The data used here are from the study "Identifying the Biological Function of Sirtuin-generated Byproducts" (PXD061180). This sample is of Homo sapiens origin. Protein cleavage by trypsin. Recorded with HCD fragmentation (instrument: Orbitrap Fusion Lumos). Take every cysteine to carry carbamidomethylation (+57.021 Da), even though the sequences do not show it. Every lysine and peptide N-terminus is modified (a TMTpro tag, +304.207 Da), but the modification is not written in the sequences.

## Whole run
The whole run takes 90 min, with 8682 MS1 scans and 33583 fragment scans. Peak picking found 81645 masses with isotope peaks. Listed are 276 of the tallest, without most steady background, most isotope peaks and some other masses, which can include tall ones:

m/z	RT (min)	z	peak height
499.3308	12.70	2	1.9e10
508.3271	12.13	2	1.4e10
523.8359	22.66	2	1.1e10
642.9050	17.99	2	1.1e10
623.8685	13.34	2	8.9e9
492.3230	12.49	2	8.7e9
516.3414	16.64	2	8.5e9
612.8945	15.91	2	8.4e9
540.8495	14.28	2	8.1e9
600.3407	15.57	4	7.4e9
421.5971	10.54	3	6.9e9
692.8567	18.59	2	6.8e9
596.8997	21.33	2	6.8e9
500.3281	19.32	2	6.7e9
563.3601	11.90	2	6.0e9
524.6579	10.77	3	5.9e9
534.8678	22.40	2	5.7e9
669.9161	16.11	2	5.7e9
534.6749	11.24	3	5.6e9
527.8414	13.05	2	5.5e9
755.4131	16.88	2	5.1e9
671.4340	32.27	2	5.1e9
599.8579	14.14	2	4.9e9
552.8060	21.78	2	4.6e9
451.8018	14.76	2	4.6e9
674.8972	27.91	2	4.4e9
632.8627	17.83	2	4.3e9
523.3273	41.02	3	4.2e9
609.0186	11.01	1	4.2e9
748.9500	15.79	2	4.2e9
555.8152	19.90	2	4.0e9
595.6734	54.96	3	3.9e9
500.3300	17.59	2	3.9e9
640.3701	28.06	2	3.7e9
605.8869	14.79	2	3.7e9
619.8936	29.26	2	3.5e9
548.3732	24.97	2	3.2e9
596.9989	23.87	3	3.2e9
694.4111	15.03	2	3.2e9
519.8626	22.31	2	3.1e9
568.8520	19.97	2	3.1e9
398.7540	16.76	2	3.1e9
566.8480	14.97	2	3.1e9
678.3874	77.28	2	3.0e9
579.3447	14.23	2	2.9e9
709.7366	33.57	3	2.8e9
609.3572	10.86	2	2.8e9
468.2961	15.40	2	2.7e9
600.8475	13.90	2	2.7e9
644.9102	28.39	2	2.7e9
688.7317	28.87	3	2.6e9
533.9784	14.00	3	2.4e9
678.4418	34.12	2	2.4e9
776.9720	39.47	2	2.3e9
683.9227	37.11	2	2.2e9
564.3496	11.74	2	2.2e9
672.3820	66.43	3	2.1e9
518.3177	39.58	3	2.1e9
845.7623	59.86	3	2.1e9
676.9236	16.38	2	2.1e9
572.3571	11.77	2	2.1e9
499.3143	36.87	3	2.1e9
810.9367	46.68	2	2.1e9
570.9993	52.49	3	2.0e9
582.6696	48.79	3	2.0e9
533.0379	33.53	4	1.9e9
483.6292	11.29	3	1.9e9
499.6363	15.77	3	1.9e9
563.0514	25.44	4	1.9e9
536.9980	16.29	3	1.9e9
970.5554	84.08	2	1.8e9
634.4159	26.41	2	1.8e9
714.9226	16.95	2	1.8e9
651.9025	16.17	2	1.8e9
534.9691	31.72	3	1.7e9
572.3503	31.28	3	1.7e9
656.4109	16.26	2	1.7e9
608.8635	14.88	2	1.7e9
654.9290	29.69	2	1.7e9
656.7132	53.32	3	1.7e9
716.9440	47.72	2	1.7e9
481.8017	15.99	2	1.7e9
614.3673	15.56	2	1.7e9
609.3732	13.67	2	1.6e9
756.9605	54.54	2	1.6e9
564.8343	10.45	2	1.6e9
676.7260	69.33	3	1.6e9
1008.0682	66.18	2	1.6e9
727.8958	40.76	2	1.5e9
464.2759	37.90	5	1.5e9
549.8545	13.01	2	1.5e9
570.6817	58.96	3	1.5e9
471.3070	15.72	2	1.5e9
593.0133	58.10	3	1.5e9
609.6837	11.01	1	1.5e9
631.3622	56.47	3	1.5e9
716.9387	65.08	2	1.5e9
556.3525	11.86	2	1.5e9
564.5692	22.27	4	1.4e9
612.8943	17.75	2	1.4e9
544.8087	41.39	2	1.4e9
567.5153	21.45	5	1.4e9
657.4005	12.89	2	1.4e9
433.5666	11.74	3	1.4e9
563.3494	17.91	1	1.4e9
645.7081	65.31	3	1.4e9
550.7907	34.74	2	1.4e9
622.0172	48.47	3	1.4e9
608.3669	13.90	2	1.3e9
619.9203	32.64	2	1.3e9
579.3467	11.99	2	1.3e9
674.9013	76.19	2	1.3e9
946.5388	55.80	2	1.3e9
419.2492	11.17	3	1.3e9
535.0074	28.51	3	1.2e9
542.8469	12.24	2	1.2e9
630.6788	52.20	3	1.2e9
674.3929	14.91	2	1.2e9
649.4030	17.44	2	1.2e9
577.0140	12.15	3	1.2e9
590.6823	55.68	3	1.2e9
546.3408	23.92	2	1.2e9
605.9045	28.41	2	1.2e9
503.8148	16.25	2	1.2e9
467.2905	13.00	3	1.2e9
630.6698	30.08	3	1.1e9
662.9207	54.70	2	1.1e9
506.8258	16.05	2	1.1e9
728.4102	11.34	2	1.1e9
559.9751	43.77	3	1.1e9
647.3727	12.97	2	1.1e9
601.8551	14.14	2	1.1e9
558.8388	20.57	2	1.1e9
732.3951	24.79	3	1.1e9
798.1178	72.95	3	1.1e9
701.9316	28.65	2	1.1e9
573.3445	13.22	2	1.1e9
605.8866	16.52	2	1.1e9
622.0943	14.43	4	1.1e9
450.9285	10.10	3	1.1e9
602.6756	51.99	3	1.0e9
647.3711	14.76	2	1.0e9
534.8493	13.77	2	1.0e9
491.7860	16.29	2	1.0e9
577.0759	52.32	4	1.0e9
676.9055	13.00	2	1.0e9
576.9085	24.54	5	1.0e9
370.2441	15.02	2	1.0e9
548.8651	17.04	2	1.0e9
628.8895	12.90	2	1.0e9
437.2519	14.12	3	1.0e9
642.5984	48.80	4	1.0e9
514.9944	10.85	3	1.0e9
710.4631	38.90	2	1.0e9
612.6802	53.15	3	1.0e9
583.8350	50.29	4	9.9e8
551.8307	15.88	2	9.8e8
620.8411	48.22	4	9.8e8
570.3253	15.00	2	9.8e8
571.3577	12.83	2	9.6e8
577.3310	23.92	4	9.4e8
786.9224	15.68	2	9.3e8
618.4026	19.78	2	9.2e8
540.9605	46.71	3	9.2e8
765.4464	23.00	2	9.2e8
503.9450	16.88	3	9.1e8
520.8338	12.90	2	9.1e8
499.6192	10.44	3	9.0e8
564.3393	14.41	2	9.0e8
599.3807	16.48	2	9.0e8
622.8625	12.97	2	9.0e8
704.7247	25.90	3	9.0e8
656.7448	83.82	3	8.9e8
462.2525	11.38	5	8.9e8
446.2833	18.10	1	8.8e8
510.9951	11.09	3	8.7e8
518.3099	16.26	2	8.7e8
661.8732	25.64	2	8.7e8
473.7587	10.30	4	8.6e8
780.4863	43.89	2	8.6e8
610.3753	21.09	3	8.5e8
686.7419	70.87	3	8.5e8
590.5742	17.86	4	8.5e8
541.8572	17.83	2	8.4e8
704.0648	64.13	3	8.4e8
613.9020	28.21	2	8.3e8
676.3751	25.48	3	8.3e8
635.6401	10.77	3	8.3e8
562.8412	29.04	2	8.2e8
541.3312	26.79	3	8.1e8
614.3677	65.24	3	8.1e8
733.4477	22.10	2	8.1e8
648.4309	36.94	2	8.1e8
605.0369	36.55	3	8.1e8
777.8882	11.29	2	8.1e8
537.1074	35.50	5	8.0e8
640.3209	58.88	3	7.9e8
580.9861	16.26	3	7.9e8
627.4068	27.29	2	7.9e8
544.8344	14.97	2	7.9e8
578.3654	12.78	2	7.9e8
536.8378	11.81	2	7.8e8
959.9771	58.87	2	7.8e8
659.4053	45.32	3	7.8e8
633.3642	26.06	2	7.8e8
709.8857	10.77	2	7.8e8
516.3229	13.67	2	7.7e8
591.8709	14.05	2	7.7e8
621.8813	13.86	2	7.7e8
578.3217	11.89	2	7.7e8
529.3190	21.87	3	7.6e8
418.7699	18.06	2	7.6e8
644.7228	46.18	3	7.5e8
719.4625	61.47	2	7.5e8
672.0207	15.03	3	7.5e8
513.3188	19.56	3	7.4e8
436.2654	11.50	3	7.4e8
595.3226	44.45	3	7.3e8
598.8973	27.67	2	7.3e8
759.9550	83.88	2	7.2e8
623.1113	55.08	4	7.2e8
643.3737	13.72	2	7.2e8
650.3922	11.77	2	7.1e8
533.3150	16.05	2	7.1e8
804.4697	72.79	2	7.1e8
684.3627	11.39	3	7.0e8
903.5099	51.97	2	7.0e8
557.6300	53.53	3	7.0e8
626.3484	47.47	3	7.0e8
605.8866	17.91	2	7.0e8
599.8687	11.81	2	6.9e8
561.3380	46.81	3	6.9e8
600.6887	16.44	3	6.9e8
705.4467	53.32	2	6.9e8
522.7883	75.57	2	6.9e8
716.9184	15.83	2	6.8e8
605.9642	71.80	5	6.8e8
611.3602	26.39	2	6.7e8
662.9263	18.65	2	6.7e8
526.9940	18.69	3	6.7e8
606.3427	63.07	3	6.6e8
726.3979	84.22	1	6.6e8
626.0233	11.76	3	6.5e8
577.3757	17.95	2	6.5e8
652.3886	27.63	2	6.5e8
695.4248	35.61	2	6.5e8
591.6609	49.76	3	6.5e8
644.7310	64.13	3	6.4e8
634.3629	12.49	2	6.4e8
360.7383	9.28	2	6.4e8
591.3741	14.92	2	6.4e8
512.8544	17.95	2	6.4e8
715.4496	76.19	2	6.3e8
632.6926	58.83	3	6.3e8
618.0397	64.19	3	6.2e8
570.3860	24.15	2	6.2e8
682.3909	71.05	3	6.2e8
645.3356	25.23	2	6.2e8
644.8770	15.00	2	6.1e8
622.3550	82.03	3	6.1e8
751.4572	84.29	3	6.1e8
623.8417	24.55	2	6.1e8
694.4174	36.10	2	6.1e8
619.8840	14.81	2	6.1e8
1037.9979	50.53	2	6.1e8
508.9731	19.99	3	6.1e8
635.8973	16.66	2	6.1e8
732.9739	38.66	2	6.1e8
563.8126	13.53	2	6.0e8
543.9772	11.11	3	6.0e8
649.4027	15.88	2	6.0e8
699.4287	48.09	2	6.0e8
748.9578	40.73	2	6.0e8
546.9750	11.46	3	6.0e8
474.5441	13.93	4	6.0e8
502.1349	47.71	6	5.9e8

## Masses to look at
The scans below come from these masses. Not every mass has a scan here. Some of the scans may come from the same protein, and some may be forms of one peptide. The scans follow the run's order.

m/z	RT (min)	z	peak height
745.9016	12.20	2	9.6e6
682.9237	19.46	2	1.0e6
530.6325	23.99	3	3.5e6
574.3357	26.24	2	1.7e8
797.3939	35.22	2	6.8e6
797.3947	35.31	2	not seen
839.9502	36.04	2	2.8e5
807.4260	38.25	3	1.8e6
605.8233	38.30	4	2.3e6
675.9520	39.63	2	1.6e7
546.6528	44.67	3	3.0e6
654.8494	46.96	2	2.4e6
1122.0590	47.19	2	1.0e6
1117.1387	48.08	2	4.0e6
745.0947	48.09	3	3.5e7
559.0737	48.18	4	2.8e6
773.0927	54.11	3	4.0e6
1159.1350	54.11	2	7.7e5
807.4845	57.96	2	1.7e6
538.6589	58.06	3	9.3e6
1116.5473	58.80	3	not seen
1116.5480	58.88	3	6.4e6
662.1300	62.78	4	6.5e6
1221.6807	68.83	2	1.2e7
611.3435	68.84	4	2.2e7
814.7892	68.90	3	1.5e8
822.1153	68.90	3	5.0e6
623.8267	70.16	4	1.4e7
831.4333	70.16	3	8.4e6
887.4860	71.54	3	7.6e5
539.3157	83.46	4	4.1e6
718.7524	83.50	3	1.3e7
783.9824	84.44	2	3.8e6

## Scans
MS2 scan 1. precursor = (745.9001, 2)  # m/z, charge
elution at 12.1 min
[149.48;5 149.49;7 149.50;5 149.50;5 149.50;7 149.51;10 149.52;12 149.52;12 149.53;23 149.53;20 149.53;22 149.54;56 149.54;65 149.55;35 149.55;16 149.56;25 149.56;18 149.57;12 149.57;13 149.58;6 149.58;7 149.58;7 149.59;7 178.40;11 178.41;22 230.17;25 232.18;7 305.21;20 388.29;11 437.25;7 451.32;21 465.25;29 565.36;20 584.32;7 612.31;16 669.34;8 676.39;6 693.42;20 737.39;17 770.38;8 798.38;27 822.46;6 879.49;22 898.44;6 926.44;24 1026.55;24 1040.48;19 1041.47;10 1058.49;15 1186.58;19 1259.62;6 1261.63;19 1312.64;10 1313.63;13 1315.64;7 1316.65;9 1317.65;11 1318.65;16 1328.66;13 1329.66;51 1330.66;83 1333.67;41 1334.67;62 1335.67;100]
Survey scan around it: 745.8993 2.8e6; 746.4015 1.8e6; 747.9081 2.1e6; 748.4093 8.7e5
Peak identities:
m/z 305.21: whole tag
m/z 437.25: a1
m/z 451.32: y1
m/z 465.25: b1
m/z 565.36: y2
m/z 584.32: a2
m/z 612.31: b2
m/z 669.34: b3
m/z 676.39: y3-NH3
m/z 693.42: y3
m/z 737.39: parent-NH3^2+
m/z 770.38: a4
m/z 798.38: b4
m/z 822.46: y4
m/z 879.49: y5
m/z 898.44: a5
m/z 926.44: b5
m/z 1026.55: y6
m/z 1040.48: b6
Suggested sequence: CFGEQNK 99%

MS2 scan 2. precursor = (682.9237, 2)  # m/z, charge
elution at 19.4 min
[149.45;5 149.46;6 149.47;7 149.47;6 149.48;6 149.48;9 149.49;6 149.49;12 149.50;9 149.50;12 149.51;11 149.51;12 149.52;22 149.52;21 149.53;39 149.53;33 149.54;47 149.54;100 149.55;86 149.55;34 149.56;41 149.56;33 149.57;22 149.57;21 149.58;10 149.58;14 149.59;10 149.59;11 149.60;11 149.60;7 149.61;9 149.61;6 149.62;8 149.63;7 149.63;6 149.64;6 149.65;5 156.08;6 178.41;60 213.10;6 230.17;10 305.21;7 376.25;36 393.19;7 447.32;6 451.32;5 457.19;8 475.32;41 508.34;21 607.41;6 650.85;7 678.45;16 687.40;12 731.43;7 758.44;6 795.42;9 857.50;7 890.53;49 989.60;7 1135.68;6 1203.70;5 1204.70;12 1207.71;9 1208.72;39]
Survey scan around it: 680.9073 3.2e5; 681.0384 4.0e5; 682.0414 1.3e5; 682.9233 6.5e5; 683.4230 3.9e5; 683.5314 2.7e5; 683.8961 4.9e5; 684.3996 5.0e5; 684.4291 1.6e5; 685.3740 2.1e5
Peak identities:
m/z 305.21: whole tag
m/z 376.25: b1
m/z 447.32: a2
m/z 451.32: y1
m/z 475.32: b2
m/z 508.34: y2
m/z 607.41: y3
m/z 678.45: y4
m/z 687.40: b4
m/z 758.44: b5
m/z 857.50: b6
m/z 890.53: y6
m/z 989.60: y7
Suggested sequence: AVPDAVGK 99%

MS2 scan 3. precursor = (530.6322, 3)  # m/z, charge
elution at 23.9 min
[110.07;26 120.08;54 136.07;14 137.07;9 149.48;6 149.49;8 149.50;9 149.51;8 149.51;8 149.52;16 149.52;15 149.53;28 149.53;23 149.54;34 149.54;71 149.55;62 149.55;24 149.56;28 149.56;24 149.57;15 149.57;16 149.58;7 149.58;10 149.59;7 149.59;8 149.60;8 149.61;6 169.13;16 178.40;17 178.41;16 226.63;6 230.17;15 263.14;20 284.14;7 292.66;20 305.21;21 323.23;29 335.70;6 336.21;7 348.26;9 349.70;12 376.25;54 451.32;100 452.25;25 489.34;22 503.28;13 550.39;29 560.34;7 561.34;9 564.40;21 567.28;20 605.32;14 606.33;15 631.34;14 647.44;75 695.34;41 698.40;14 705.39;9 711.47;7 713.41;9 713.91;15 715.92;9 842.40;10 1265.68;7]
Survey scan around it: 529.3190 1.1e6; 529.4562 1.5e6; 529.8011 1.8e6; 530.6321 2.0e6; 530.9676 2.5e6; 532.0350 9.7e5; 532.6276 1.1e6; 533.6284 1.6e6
Peak identities:
m/z 120.08: imm. F
m/z 305.21: whole tag
m/z 451.32: y1
m/z 452.25: b1
m/z 503.28: b2-CH4SO
m/z 550.39: y2
m/z 567.28: b2
m/z 631.34: b3-CH4SO
m/z 647.44: y3
m/z 695.34: b3
m/z 842.40: b4
Suggested sequence: M[Oxidation]DQFTPVK 99%

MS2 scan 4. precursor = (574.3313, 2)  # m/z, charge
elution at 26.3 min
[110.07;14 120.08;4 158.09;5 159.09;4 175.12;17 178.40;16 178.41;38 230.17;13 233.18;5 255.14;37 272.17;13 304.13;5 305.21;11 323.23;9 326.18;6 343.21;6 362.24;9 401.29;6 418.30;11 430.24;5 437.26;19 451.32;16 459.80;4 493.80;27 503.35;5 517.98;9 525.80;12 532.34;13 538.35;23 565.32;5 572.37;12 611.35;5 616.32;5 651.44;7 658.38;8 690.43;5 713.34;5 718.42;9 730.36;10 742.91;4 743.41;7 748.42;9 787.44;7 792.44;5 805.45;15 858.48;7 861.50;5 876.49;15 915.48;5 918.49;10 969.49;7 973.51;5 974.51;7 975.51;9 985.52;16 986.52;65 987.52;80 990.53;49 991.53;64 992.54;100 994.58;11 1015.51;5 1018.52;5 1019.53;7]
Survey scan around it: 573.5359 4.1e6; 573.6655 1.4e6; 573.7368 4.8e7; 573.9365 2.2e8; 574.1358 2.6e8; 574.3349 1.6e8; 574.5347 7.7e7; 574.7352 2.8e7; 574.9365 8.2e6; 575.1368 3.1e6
Peak identities:
m/z 158.09: y1-NH3
m/z 159.09: imm. W
m/z 175.12: y1
m/z 255.14: y2-NH3
m/z 272.17: y2
m/z 305.21: whole tag
m/z 326.18: y3-NH3
m/z 343.21: y3
m/z 418.30: b1
m/z 430.24: y4
m/z 532.34: b2
m/z 565.32: parent-H2O^2+
m/z 616.32: y5
m/z 690.43: a3
m/z 713.34: y6-NH3
m/z 718.42: b3
m/z 730.36: y6
m/z 787.44: b4-H2O
m/z 805.45: b4
m/z 858.48: b5-H2O
m/z 876.49: b5
Suggested sequence: LNWSAPR 99%

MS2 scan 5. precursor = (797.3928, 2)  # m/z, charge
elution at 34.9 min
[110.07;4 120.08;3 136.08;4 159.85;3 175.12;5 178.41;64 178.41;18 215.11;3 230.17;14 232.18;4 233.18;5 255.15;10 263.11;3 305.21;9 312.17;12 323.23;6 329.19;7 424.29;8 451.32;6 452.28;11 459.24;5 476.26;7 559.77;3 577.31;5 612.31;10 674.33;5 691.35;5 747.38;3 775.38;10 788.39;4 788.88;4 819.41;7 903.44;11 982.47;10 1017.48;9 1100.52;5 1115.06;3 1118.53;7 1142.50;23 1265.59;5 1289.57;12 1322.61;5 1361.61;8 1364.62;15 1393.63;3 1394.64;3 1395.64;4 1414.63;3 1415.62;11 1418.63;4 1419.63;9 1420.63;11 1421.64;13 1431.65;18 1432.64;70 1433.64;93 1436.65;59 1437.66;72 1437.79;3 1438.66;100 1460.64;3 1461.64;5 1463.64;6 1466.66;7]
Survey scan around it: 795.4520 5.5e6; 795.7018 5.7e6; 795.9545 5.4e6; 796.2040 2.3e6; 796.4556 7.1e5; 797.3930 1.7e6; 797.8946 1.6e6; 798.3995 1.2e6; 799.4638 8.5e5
Peak identities:
m/z 120.08: imm. F
m/z 136.08: imm. Y
m/z 175.12: y1
m/z 255.15: y2-NH3
m/z 305.21: whole tag
m/z 312.17: y3-NH3
m/z 329.19: y3
m/z 424.29: a1
m/z 452.28: b1
m/z 459.24: y4-NH3
m/z 476.26: y4
m/z 577.31: y5
m/z 612.31: b2
m/z 674.33: y6-NH3
m/z 691.35: y6
m/z 747.38: a3
m/z 775.38: b3
m/z 788.39: parent-H2O^2+
m/z 788.88: parent-NH3^2+
m/z 819.41: y7
m/z 903.44: b4
m/z 982.47: y8
m/z 1017.48: b5
m/z 1100.52: b6-H2O
m/z 1118.53: b6
m/z 1142.50: y9
m/z 1265.59: b7
m/z 1322.61: b8
Suggested sequence: FCYQNTFGPR 99%

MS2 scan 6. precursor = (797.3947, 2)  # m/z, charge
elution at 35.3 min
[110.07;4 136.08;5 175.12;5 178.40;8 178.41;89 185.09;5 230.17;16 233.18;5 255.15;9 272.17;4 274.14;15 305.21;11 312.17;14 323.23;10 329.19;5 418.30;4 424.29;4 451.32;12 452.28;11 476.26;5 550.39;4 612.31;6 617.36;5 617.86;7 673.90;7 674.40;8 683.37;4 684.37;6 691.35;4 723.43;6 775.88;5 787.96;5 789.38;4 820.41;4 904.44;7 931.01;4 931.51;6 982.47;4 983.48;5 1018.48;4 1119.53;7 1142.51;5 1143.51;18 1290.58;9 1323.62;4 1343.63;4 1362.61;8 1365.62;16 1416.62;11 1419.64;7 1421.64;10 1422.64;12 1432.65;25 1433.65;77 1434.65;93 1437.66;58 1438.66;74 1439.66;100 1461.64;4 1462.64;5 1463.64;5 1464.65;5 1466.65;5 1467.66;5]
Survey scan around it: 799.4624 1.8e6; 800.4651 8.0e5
The same precursor as scan 5 and at about the same time. Shared peaks include that scan's b1, b2, y1, y3, y4, y6, y8 and y9.
Peak identities:
m/z 136.08: imm. Y
m/z 175.12: y1
m/z 255.15: y2-NH3
m/z 272.17: y2
m/z 305.21: whole tag
m/z 312.17: y3-NH3
m/z 329.19: y3
m/z 424.29: a1
m/z 452.28: b1
m/z 476.26: y4
m/z 612.31: b2
m/z 691.35: y6
m/z 982.47: y8
m/z 983.48: y8 iso1
m/z 1142.51: y9
Suggested sequence: FCYQNTFGPR 90%

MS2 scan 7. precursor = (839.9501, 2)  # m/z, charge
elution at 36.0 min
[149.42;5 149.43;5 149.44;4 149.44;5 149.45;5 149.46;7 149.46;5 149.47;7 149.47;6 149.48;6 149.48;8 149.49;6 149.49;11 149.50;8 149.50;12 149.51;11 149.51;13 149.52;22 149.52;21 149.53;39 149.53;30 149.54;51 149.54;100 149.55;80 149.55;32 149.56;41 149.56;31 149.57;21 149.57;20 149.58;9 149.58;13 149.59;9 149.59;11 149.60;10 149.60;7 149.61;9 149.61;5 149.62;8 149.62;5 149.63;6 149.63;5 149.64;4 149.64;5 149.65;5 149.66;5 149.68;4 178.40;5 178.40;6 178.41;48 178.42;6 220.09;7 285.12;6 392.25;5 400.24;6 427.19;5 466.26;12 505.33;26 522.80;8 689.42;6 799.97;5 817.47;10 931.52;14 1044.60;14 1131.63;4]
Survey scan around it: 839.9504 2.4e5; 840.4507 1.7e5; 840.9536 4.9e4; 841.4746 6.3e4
Peak identities:
m/z 220.09: y2
m/z 392.25: b1
m/z 505.33: b2
m/z 689.42: b4
m/z 817.47: b5
m/z 931.52: b6
m/z 1044.60: b7
m/z 1131.63: b8
Suggested sequence: SLPSQNLSQSLSN 90%

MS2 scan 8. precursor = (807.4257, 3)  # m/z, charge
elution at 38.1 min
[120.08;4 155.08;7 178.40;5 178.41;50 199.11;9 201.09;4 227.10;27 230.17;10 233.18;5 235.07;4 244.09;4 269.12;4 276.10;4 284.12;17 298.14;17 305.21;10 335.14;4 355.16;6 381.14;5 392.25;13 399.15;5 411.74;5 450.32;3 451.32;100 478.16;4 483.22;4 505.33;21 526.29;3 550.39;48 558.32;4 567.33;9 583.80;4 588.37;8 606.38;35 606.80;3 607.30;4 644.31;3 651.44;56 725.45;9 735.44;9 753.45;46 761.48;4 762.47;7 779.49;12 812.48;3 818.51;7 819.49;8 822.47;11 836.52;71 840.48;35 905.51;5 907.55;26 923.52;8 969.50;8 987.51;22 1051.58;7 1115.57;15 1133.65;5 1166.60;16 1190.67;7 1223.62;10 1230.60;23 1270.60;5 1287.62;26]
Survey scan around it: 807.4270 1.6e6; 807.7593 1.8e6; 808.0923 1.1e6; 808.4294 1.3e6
Peak identities:
m/z 120.08: imm. F
m/z 155.08: internal GP
m/z 199.11: internal PE-CO
m/z 201.09: internal EA
m/z 227.10: internal PE
m/z 235.07: internal SM[Oxidation]
m/z 244.09: internal QD
m/z 276.10: internal M[Oxidation]Q
m/z 284.12: internal GPE
m/z 298.14: internal PEA
m/z 305.21: whole tag
m/z 355.16: internal GPEA
m/z 392.25: b1
m/z 399.15: internal DGPE
m/z 451.32: y1
m/z 478.16: internal SM[Oxidation]QD
m/z 483.22: internal PEAGQ
m/z 505.33: b2
m/z 550.39: y2
m/z 558.32: y8-H2O^2+
m/z 567.33: y8^2+
m/z 588.37: b3-H2O
m/z 606.38: b3
m/z 651.44: y3
m/z 725.45: a4
m/z 735.44: b4-H2O
m/z 753.45: b4
m/z 761.48: y4-H2O
m/z 762.47: y4-NH3
m/z 779.49: y4
m/z 812.48: a5
m/z 818.51: y5-H2O
m/z 819.49: y5-NH3
m/z 822.47: b5-H2O
m/z 836.52: y5
m/z 840.48: b5
m/z 907.55: y6
m/z 923.52: b6-CH4SO
m/z 969.50: b6-H2O
m/z 987.51: b6
m/z 1051.58: b7-CH4SO
m/z 1115.57: b7
m/z 1133.65: y8
m/z 1166.60: b8-CH4SO
m/z 1190.67: y9
m/z 1223.62: b9-CH4SO
m/z 1230.60: b8
m/z 1270.60: b9-NH3
m/z 1287.62: b9
Suggested sequence: SLTFSM[Oxidation]QDGPEAGQTVK 99%

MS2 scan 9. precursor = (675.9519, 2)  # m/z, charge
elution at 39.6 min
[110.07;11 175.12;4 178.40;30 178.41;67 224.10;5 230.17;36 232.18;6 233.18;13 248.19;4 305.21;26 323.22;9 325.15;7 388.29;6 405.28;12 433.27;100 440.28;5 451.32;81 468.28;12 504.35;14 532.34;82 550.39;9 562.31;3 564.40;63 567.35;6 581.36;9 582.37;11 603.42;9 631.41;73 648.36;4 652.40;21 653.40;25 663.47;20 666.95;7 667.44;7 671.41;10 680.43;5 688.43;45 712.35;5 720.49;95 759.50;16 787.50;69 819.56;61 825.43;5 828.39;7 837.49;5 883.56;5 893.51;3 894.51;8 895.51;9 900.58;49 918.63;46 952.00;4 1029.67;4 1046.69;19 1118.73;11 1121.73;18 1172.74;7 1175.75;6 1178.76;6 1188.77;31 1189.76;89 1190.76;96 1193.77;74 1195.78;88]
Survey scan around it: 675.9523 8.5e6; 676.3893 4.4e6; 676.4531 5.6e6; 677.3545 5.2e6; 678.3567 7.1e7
Peak identities:
m/z 305.21: whole tag
m/z 405.28: a1
m/z 433.27: b1
m/z 451.32: y1
m/z 504.35: a2
m/z 532.34: b2
m/z 564.40: y2
m/z 603.42: a3
m/z 631.41: b3
m/z 663.47: y3
m/z 666.95: parent-H2O^2+
m/z 667.44: parent-NH3^2+
m/z 671.41: b4-NH3
m/z 688.43: b4
m/z 720.49: y4
m/z 759.50: a5
m/z 787.50: b5
m/z 819.56: y5
m/z 883.56: b6-NH3
m/z 900.58: b6
m/z 918.63: y6
Suggested sequence: QVVGVLK 99%

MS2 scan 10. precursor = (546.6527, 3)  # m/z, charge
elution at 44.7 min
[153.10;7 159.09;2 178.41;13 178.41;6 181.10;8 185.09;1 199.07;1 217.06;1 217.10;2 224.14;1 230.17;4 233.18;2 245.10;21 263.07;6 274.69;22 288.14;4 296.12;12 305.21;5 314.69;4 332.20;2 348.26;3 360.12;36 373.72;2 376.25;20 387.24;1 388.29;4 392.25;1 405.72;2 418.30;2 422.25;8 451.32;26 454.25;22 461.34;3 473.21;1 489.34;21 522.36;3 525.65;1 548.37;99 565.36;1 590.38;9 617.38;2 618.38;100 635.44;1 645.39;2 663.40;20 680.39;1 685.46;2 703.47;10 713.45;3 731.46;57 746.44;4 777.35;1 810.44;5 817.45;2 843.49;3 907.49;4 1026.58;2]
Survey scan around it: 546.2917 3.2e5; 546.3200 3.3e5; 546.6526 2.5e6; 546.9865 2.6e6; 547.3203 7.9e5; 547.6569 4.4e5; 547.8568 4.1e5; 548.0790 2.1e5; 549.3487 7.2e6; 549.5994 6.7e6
Peak identities:
m/z 217.10: internal PM[Oxidation]-CO
m/z 245.10: internal PM[Oxidation]
m/z 263.07: internal M[Oxidation]D
m/z 274.69: y2^2+
m/z 305.21: whole tag
m/z 332.20: y3^2+
m/z 348.26: a1
m/z 360.12: internal PM[Oxidation]D
m/z 373.72: y4-CH4SO^2+
m/z 376.25: b1
m/z 405.72: y4^2+
m/z 422.25: y5-CH4SO^2+
m/z 451.32: y1
m/z 454.25: y5^2+
m/z 461.34: a2
m/z 473.21: internal LPM[Oxidation]D
m/z 489.34: b2
m/z 548.37: y2
m/z 590.38: a3
m/z 618.38: b3
m/z 645.39: y3-H2O
m/z 663.40: y3
m/z 703.47: a4
m/z 713.45: b4-H2O
m/z 731.46: b4
m/z 746.44: y4-CH4SO
m/z 810.44: y4
m/z 843.49: y5-CH4SO
m/z 907.49: y5
m/z 1026.58: b7-CH4SO
Suggested sequence: AIELPM[Oxidation]DPK 99%

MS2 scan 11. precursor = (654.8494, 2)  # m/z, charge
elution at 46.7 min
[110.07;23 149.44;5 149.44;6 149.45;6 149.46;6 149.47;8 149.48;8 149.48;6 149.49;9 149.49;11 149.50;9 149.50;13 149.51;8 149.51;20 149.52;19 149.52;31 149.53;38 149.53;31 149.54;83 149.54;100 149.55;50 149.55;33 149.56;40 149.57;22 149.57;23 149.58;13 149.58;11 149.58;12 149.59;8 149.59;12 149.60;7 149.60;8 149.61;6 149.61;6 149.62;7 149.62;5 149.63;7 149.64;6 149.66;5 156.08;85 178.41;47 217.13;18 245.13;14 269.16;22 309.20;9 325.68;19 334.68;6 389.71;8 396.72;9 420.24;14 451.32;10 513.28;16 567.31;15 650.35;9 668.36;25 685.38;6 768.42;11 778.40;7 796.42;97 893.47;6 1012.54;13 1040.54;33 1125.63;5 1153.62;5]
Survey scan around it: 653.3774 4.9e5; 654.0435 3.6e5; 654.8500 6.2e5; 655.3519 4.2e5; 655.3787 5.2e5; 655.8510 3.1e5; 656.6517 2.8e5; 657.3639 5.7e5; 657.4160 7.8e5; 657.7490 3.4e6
Peak identities:
m/z 110.07: imm. H
m/z 156.08: y1
m/z 269.16: y2
m/z 420.24: b1
m/z 513.28: y4
m/z 567.31: b2
m/z 650.35: b3-H2O
m/z 668.36: b3
m/z 768.42: a4
m/z 778.40: b4-H2O
m/z 796.42: b4
m/z 893.47: b5
m/z 1012.54: a6
m/z 1040.54: b6
m/z 1125.63: a7
m/z 1153.62: b7
Suggested sequence: DFTQPFIH 99%

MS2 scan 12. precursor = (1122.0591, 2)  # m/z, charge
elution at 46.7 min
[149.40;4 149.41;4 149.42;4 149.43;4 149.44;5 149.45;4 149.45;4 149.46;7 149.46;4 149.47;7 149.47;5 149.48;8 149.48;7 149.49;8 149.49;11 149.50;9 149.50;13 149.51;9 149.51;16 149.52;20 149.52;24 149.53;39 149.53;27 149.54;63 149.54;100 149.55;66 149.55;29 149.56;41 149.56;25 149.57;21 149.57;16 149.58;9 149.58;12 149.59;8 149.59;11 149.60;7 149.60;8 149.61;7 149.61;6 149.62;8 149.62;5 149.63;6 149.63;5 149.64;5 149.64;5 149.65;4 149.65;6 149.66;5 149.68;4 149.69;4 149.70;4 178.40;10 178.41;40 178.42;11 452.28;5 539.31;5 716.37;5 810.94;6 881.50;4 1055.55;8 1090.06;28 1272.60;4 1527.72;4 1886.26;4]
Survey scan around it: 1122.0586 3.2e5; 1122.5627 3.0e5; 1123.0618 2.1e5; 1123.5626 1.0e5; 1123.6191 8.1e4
Peak identities:
m/z 452.28: b1
m/z 539.31: b2
m/z 716.37: y7
m/z 881.50: b5
m/z 1055.55: y10
m/z 1090.06: parent-CH4SO^2+
m/z 1527.72: y14-CH4SO
Suggested sequence: FSIQTM[Oxidation]CPIEGEGNIAR 90%

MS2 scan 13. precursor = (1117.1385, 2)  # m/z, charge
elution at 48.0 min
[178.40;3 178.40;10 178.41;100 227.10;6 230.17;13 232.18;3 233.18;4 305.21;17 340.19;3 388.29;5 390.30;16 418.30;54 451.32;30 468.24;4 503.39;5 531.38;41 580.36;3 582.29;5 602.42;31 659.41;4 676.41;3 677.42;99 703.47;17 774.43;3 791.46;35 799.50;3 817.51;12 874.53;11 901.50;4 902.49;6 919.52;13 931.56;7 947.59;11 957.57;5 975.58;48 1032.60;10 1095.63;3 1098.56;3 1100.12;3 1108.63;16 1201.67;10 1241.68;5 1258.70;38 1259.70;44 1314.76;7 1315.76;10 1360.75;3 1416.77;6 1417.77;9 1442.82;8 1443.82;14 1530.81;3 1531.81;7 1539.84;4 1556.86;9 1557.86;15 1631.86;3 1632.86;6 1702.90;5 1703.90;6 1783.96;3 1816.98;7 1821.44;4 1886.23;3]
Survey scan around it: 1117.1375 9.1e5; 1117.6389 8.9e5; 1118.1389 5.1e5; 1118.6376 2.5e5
Peak identities:
m/z 227.10: internal PE
m/z 305.21: whole tag
m/z 340.19: internal PEL
m/z 390.30: a1
m/z 418.30: b1
m/z 451.32: y1
m/z 468.24: internal PELQ
m/z 503.39: a2
m/z 531.38: b2
m/z 580.36: y2
m/z 582.29: internal PELQN
m/z 602.42: b3
m/z 659.41: y3-H2O
m/z 677.42: y3
m/z 703.47: b4
m/z 774.43: y4-NH3
m/z 791.46: y4
m/z 799.50: b5-H2O
m/z 817.51: b5
m/z 874.53: b6
m/z 901.50: y5-H2O
m/z 902.49: y5-NH3
m/z 919.52: y5
m/z 947.59: a7
m/z 957.57: b7-H2O
m/z 975.58: b7
m/z 1032.60: y6
m/z 1108.63: parent-NH3^2+
m/z 1201.67: b9
m/z 1241.68: y8-NH3
m/z 1258.70: y8
m/z 1259.70: y8 iso1
m/z 1314.76: b10
m/z 1315.76: b10 iso1
m/z 1416.77: y10
m/z 1417.77: y10 iso1
m/z 1442.82: b11
m/z 1443.82: b11 iso1
m/z 1530.81: y11
m/z 1539.84: b12-NH3
m/z 1556.86: b12
m/z 1557.86: b12 iso1
m/z 1631.86: y12
m/z 1632.86: y12 iso1
m/z 1702.90: y13
m/z 1703.90: y13 iso1
Suggested sequence: LIATNGTPELQNPEK 99%

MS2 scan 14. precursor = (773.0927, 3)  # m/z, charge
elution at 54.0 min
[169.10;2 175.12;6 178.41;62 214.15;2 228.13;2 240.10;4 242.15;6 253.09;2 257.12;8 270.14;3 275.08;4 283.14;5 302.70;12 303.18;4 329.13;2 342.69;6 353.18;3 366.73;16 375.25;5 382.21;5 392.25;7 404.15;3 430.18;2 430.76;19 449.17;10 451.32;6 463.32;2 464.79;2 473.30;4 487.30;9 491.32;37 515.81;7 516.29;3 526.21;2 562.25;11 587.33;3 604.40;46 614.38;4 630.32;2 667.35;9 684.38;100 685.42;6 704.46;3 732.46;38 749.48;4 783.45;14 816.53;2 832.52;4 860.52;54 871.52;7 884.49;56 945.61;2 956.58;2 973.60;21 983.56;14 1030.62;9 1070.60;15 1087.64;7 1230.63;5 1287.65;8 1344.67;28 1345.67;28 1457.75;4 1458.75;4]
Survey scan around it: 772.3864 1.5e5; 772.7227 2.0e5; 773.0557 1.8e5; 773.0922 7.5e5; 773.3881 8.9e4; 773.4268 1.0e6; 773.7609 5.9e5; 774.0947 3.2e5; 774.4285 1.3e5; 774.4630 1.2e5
Peak identities:
m/z 169.10: internal PA
m/z 175.12: y1
m/z 214.15: internal LQ-CO
m/z 228.13: internal VQ
m/z 242.15: internal LQ
m/z 257.12: internal QQ
m/z 275.08: internal GGC
m/z 283.14: internal PAN
m/z 303.18: y2
m/z 342.69: y6^2+
m/z 382.21: internal VPAN
m/z 392.25: b1
m/z 463.32: a2
m/z 473.30: b2-H2O
m/z 491.32: b2
m/z 516.29: y4
m/z 587.33: y5
m/z 604.40: b3
m/z 667.35: y6-NH3
m/z 684.38: y6
m/z 704.46: a4
m/z 732.46: b4
m/z 783.45: y7
m/z 832.52: a5
m/z 860.52: b5
m/z 884.49: y8
m/z 945.61: a6
m/z 956.58: b6-NH3
m/z 973.60: b6
m/z 983.56: y9
m/z 1030.62: b7
m/z 1070.60: y10
m/z 1087.64: b8
m/z 1230.63: y11
m/z 1287.65: y12
m/z 1344.67: y13
m/z 1345.67: y13 iso1
m/z 1457.75: y14
m/z 1458.75: y14 iso1
Suggested sequence: SVLQQIGGCSVTVPANVQR 99%

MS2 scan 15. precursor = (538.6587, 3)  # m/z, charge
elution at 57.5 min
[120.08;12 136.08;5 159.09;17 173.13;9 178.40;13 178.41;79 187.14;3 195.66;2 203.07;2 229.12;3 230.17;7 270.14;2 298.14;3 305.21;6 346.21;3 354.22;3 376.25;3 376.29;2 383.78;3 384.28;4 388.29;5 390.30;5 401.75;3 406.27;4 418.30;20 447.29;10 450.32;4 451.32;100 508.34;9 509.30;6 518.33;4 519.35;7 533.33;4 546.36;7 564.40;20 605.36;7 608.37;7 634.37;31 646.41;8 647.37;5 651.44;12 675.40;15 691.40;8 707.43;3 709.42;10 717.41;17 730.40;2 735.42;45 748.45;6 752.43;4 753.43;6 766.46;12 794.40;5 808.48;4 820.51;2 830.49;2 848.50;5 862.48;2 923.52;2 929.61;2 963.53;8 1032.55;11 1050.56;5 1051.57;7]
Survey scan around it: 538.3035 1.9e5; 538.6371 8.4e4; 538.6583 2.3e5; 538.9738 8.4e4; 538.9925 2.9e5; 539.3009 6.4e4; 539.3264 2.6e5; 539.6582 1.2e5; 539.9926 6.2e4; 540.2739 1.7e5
Peak identities:
m/z 203.07: internal DS
m/z 229.12: internal LD
m/z 305.21: whole tag
m/z 390.30: a1
m/z 418.30: b1
m/z 451.32: y1
m/z 519.35: b2
m/z 564.40: y2
m/z 634.37: b3
m/z 651.44: y3
m/z 707.43: a4
m/z 717.41: b4-H2O
m/z 735.42: b4
m/z 748.45: y4-H2O
m/z 766.46: y4
m/z 820.51: a5
m/z 830.49: b5-H2O
m/z 848.50: b5
m/z 963.53: b6
m/z 1032.55: b7-H2O
m/z 1050.56: b7
Suggested sequence: ITDTLDSIK 99%

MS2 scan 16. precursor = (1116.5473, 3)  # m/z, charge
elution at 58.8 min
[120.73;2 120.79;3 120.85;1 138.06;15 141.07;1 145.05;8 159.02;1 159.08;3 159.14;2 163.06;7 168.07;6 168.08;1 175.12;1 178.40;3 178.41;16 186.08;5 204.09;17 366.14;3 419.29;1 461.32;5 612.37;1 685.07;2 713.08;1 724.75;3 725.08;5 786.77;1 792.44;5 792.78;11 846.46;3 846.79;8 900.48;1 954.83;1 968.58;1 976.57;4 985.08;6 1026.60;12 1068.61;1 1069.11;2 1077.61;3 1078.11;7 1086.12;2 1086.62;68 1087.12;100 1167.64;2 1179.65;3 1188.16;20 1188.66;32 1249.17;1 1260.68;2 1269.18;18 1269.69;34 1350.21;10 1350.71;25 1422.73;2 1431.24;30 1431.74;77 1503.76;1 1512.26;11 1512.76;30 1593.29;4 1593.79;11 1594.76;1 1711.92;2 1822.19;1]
Peak identities:
m/z 138.06: ox HexNAc fragment
m/z 168.07: ox HexNAc-2H2O
m/z 175.12: y1
m/z 186.08: ox HexNAc-H2O
m/z 204.09: ox HexNAc
m/z 366.14: ox HexHexNAc
m/z 461.32: b1
m/z 612.37: b9^2+
m/z 724.75: Y1^3+
m/z 725.08: Y1^3+ iso1
m/z 792.44: Y2^3+
m/z 792.78: Y2^3+ iso1
m/z 846.46: Y3^3+
m/z 846.79: Y3^3+ iso1
m/z 900.48: Y4^3+
m/z 968.58: b6
m/z 985.08: Y0^2+
m/z 1086.62: Y1^2+
m/z 1087.12: Y1^2+ iso1
m/z 1188.16: Y2^2+
m/z 1188.66: Y2^2+ iso1
m/z 1269.18: Y3^2+
m/z 1269.69: Y3^2+ iso1
m/z 1350.21: Y4^2+
m/z 1350.71: Y4^2+ iso1
m/z 1431.24: Y5^2+
m/z 1431.74: Y5^2+ iso1
Suggested sequence: RPPLAELAALN[Glycan:HexNAc2Hex6]LSGSR 90%

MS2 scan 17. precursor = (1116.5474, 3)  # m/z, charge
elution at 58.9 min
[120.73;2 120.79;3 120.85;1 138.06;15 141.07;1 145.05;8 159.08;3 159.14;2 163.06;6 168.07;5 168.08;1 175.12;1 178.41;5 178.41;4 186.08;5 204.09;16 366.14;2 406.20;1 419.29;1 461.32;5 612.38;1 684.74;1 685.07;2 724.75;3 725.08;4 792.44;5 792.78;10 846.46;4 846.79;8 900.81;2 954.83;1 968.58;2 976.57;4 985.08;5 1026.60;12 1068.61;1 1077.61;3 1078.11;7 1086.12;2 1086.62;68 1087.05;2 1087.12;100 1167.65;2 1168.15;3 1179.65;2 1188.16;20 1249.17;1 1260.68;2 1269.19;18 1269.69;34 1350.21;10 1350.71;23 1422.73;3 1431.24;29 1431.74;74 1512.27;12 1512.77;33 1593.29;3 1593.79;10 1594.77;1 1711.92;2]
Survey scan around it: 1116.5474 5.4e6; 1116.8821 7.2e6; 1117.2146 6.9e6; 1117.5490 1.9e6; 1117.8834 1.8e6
Peak identities:
m/z 138.06: ox HexNAc fragment
m/z 168.07: ox HexNAc-2H2O
m/z 175.12: y1
m/z 186.08: ox HexNAc-H2O
m/z 204.09: ox HexNAc
m/z 366.14: ox HexHexNAc
m/z 406.20: y4
m/z 461.32: b1
m/z 612.38: b9^2+
m/z 724.75: Y1^3+
m/z 725.08: Y1^3+ iso1
m/z 792.44: Y2^3+
m/z 792.78: Y2^3+ iso1
m/z 846.46: Y3^3+
m/z 846.79: Y3^3+ iso1
m/z 968.58: b6
m/z 985.08: Y0^2+
m/z 1086.62: Y1^2+
m/z 1087.12: Y1^2+ iso1
m/z 1188.16: Y2^2+
m/z 1269.19: Y3^2+
m/z 1269.69: Y3^2+ iso1
m/z 1350.21: Y4^2+
m/z 1350.71: Y4^2+ iso1
m/z 1431.24: Y5^2+
m/z 1431.74: Y5^2+ iso1
Suggested sequence: RPPLAELAALN[Glycan:HexNAc2Hex6]LSGSR 90%

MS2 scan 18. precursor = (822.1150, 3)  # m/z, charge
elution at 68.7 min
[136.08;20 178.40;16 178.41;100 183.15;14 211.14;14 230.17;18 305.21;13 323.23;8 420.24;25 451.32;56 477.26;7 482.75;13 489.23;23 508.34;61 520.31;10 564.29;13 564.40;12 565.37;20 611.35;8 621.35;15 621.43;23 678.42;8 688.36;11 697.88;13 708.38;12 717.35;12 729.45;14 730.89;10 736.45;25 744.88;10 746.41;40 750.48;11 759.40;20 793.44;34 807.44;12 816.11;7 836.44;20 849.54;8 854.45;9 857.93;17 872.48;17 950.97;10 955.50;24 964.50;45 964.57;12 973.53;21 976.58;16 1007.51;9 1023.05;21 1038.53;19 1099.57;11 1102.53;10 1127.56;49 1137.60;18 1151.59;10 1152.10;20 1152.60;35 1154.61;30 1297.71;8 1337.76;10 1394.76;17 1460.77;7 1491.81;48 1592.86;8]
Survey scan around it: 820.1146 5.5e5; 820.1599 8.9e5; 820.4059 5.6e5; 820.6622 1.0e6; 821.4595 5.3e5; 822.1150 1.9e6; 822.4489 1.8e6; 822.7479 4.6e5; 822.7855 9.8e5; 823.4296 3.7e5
Peak identities:
m/z 305.21: whole tag
m/z 420.24: b1
m/z 451.32: y1
m/z 477.26: b2
m/z 564.40: y2
m/z 688.36: b4
m/z 697.88: y9^2+
m/z 746.41: y10^2+
m/z 750.48: y3
m/z 759.40: b5
m/z 816.11: parent-H2O^3+
m/z 872.48: b6
m/z 973.53: b7
m/z 1023.05: y16^2+
m/z 1297.71: y8
m/z 1394.76: y9
m/z 1491.81: y10
m/z 1592.86: y11
Suggested sequence: DGPNALTPPPTTPEWIK with a sodium ion in place of a proton (+21.982 Da); the site is not settled 90%

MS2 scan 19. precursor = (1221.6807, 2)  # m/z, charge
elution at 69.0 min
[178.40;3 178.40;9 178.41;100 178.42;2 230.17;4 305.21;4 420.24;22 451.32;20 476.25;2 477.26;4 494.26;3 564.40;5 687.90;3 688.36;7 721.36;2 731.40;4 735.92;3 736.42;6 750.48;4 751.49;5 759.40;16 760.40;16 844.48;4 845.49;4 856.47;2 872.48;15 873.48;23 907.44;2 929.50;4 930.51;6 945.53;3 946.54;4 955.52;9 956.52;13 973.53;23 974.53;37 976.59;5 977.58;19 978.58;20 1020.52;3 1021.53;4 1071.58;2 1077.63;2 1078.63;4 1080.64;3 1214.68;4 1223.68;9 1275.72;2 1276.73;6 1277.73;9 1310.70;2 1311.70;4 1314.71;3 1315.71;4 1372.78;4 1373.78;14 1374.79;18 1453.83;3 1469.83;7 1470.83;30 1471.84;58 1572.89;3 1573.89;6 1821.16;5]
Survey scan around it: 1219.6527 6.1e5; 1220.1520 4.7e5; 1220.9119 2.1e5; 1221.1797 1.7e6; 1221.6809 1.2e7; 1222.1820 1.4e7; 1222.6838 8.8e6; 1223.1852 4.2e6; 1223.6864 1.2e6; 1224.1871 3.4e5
Relative to scan 18, this peptide measures about 21.98 Da lighter. The peaks in common include that scan's b2, b4, b5, b6, b7, y1, y2 and y3. Shifted by that mass: scan 18's y8 to 1275.72, y9 to 1372.78, y10 to 1469.83.
Peak identities:
m/z 305.21: whole tag
m/z 420.24: b1
m/z 451.32: y1
m/z 477.26: b2
m/z 494.26: internal PPPTT
m/z 564.40: y2
m/z 688.36: b4
m/z 731.40: a5
m/z 750.48: y3
m/z 759.40: b5
m/z 844.48: a6
m/z 872.48: b6
m/z 945.53: a7
m/z 955.52: b7-H2O
m/z 973.53: b7
m/z 976.59: y5
m/z 1077.63: y6
m/z 1275.72: y8
m/z 1372.78: y9
m/z 1469.83: y10
Suggested sequence: DGPNALTPPPTTPEWIK 99%

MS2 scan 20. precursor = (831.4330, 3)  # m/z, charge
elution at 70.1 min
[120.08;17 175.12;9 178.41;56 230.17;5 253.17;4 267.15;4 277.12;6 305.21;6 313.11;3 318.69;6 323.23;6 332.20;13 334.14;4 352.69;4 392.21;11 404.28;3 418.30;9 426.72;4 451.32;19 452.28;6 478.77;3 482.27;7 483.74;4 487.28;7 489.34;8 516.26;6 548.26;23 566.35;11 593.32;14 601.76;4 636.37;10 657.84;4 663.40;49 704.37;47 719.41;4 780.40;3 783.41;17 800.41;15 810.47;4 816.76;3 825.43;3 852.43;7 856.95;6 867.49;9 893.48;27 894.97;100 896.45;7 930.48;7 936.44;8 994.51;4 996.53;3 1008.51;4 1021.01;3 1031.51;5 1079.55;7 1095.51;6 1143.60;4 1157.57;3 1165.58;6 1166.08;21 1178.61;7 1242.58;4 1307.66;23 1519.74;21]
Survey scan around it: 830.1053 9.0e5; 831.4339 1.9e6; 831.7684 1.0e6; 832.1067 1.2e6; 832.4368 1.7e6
Peak identities:
m/z 120.08: imm. F
m/z 175.12: y1
m/z 305.21: whole tag
m/z 352.69: b3^2+
m/z 452.28: b1
m/z 478.77: b5-NH3^2+
m/z 482.27: internal DLRP
m/z 487.28: b5^2+
m/z 593.32: b7^2+
m/z 657.84: b8^2+
m/z 704.37: b3
m/z 780.40: y6
m/z 800.41: b11^2+
m/z 825.43: parent-H2O^3+
m/z 856.95: b12^2+
m/z 893.48: y7
m/z 894.97: y15^2+
m/z 930.48: b13^2+
m/z 994.51: b14^2+
m/z 1008.51: y8
m/z 1021.01: y17^2+
m/z 1079.55: y9
m/z 1178.61: y10
m/z 1307.66: y11
m/z 1519.74: y13
Suggested sequence: FHDLRPDEVADLFQTTQR 99%

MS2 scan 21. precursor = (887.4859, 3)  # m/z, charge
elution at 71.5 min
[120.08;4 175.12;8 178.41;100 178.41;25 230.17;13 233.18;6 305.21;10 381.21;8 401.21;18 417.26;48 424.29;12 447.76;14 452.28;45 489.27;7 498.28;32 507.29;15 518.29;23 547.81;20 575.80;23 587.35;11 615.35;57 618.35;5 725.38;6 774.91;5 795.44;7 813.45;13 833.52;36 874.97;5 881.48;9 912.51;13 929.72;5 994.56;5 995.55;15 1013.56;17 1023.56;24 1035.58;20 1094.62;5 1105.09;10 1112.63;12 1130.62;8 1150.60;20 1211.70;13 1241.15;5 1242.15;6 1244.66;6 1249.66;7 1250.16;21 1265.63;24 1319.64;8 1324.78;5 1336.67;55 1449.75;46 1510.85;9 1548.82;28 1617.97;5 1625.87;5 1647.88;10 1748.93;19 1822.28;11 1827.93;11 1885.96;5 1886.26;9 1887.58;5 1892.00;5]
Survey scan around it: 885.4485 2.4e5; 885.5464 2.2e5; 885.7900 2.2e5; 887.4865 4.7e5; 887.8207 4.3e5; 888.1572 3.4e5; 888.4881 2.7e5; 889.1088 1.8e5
Peak identities:
m/z 120.08: imm. F
m/z 175.12: y1
m/z 305.21: whole tag
m/z 401.21: y3
m/z 417.26: y4^2+
m/z 424.29: a1
m/z 452.28: b1
m/z 518.29: y6^2+
m/z 575.80: y7^2+
m/z 587.35: a2
m/z 615.35: b2
m/z 725.38: y10^2+
m/z 774.91: y11^2+
m/z 795.44: b4-H2O
m/z 813.45: b4
m/z 833.52: y4
m/z 874.97: y13^2+
m/z 881.48: parent-H2O^3+
m/z 912.51: b5
m/z 995.55: b6-H2O
m/z 1013.56: b6
m/z 1023.56: y16^2+
m/z 1035.58: y6
m/z 1094.62: b7-H2O
m/z 1105.09: y17^2+
m/z 1112.63: b7
m/z 1130.62: b15^2+
m/z 1150.60: y7
m/z 1211.70: b8
m/z 1265.63: y8
m/z 1319.64: y9-NH3
m/z 1324.78: b9
m/z 1336.67: y9
m/z 1449.75: y10
m/z 1510.85: b11
m/z 1548.82: y11
m/z 1625.87: b12
m/z 1647.88: y12
m/z 1748.93: y13
m/z 1827.93: b14
Suggested sequence: FYPTVTVVIADDSDKPER 99%

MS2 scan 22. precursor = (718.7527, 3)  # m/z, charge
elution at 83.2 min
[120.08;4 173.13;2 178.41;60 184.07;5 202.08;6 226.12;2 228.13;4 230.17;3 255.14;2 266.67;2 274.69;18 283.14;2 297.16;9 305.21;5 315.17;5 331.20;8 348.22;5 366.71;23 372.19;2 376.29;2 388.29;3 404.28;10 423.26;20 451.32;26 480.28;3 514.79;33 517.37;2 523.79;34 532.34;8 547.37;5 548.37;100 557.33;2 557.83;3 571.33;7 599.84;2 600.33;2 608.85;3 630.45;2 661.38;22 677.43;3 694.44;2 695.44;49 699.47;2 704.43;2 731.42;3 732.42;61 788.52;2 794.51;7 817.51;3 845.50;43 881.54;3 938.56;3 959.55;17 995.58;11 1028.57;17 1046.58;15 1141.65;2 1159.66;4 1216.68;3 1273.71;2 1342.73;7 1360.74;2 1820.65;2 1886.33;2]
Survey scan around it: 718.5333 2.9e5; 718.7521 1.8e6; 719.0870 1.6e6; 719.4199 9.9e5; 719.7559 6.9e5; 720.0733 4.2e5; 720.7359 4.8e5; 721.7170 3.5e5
Peak identities:
m/z 120.08: imm. F
m/z 184.07: internal NS-H2O
m/z 202.08: internal NS
m/z 228.13: internal IN
m/z 274.69: y2^2+
m/z 297.16: internal INS-H2O
m/z 305.21: whole tag
m/z 315.17: internal INS
m/z 348.22: y3^2+
m/z 372.19: internal NSLG
m/z 376.29: a1
m/z 404.28: b1
m/z 451.32: y1
m/z 532.34: b2
m/z 548.37: y2
m/z 661.38: b3
m/z 677.43: y3-H2O
m/z 695.44: y3
m/z 704.43: a4
m/z 732.42: b4
m/z 794.51: y4
m/z 817.51: a5
m/z 845.50: b5
m/z 881.54: y5
m/z 938.56: y6
m/z 959.55: b6
m/z 995.58: y7
m/z 1028.57: b7-H2O
m/z 1046.58: b7
m/z 1141.65: b8-H2O
m/z 1159.66: b8
m/z 1216.68: b9
m/z 1273.71: b10
m/z 1342.73: b11-H2O
m/z 1360.74: b11
Suggested sequence: VQEAINSLGGSVFPK 99%

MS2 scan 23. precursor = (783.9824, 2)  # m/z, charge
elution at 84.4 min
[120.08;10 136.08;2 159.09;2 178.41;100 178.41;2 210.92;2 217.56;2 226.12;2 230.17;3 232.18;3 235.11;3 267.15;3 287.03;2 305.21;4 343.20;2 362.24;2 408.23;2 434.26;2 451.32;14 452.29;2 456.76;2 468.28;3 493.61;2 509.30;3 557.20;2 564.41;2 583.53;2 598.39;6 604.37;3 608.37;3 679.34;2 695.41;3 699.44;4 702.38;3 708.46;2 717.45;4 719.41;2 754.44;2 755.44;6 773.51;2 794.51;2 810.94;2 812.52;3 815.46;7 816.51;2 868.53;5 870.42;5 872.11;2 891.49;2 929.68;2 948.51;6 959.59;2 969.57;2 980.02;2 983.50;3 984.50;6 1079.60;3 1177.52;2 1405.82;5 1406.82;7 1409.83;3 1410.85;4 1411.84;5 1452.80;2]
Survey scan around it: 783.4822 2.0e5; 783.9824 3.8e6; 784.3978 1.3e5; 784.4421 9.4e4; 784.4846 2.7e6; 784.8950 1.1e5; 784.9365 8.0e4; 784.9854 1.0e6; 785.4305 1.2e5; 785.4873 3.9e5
Peak identities:
m/z 120.08: imm. F
m/z 305.21: whole tag
m/z 362.24: b1
m/z 451.32: y1
m/z 509.30: b2
m/z 598.39: y2
m/z 608.37: b3
m/z 699.44: y3
m/z 755.44: b4
m/z 794.51: y4-H2O
m/z 812.52: y4
m/z 868.53: b5
m/z 959.59: y5
m/z 969.57: b6
Suggested sequence: GFVFITFK 99%

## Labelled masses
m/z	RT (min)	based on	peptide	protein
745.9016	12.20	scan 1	CFGEQNK	AIMP2
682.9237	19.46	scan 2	AVPDAVGK	ATP1A1 (or a close relative)
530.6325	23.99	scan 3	M[Oxidation]DQFTPVK	CAPZA1
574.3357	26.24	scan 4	LNWSAPR	CDC123
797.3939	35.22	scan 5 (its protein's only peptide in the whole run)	FCYQNTFGPR	ZKSCAN1 (rests on one peptide)
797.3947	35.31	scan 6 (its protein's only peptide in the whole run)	FCYQNTFGPR	ZKSCAN1 (rests on one peptide)
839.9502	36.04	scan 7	SLPSQNLSQSLSN	WNK1
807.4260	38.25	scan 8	SLTFSM[Oxidation]QDGPEAGQTVK	FHIT
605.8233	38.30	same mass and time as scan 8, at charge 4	SLTFSM[Oxidation]QDGPEAGQTVK	FHIT
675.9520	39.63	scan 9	QVVGVLK	CAPZA1
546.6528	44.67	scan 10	AIELPM[Oxidation]DPK	HNRNPAB
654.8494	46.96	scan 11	DFTQPFIH	CDC123
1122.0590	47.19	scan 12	FSIQTM[Oxidation]CPIEGEGNIAR	AIMP2
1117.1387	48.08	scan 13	LIATNGTPELQNPEK	PAK1 (or a close relative)
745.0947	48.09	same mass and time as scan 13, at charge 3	LIATNGTPELQNPEK	PAK1 (or a close relative)
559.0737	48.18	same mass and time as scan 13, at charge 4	LIATNGTPELQNPEK	PAK1 (or a close relative)
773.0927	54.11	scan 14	SVLQQIGGCSVTVPANVQR	AIMP2
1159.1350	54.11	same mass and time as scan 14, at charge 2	SVLQQIGGCSVTVPANVQR	AIMP2
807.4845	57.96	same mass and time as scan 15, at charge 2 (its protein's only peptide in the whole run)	ITDTLDSIK	CA13 (rests on one peptide)
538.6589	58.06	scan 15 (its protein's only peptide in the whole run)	ITDTLDSIK	CA13 (rests on one peptide)
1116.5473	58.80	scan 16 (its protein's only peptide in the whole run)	RPPLAELAALN[Glycan:HexNAc2Hex6]LSGSR	TPBG (rests on one peptide)
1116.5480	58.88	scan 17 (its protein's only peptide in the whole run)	RPPLAELAALN[Glycan:HexNAc2Hex6]LSGSR	TPBG (rests on one peptide)
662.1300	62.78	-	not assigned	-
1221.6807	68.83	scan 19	DGPNALTPPPTTPEWIK	ATP1A1
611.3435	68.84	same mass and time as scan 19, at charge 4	DGPNALTPPPTTPEWIK	ATP1A1
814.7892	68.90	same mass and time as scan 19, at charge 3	DGPNALTPPPTTPEWIK	ATP1A1
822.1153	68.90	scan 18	DGPNALTPPPTTPEWIK with a sodium ion in place of a proton (+21.982 Da) (unlocalised)	ATP1A1
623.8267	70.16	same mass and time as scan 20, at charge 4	FHDLRPDEVADLFQTTQR	FHIT
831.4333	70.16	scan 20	FHDLRPDEVADLFQTTQR	FHIT
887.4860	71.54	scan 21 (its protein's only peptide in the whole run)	FYPTVTVVIADDSDKPER	B4GALNT1 (rests on one peptide)
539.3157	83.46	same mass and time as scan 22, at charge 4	VQEAINSLGGSVFPK	CDC123
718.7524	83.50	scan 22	VQEAINSLGGSVFPK	CDC123
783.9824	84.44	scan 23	GFVFITFK	HNRNPAB

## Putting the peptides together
- Scans 1, 12 and 14: 3 peptides of Aminoacyl tRNA synthase complex-interacting multifunctional protein 2 (AIMP2, Q13155). These scans cover residues 168-174, 199-215 and 283-301 of its 320 residues.
- Scans 2, 18 and 19: 2 peptides of Sodium/potassium-transporting ATPase subunit alpha-1 (ATP1A1, P05023). These scans cover residues 75-91 and 598-605 of its 1023 residues. 1 of the peptides could also come from a close relative.
- Scans 3 and 9: 2 peptides of F-actin-capping protein subunit alpha-1 (CAPZA1, P52907). These scans cover residues 59-66 and 187-193 of its 286 residues.
- Scans 4, 11 and 22: 3 peptides of Translation initiation factor eIF2 assembly protein (CDC123, O75794). These scans cover residues 90-111 and 143-150 of its 336 residues.
- Scans 8 and 20: 2 peptides of Bis(5'-adenosyl)-triphosphatase (FHIT, P49789). These scans cover residues 47-64 and 77-93 of its 147 residues.
- Scans 10 and 23: 2 peptides of Heterogeneous nuclear ribonucleoprotein A/B (HNRNPAB, Q99729). These scans cover residues 182-190 and 196-203 of its 332 residues.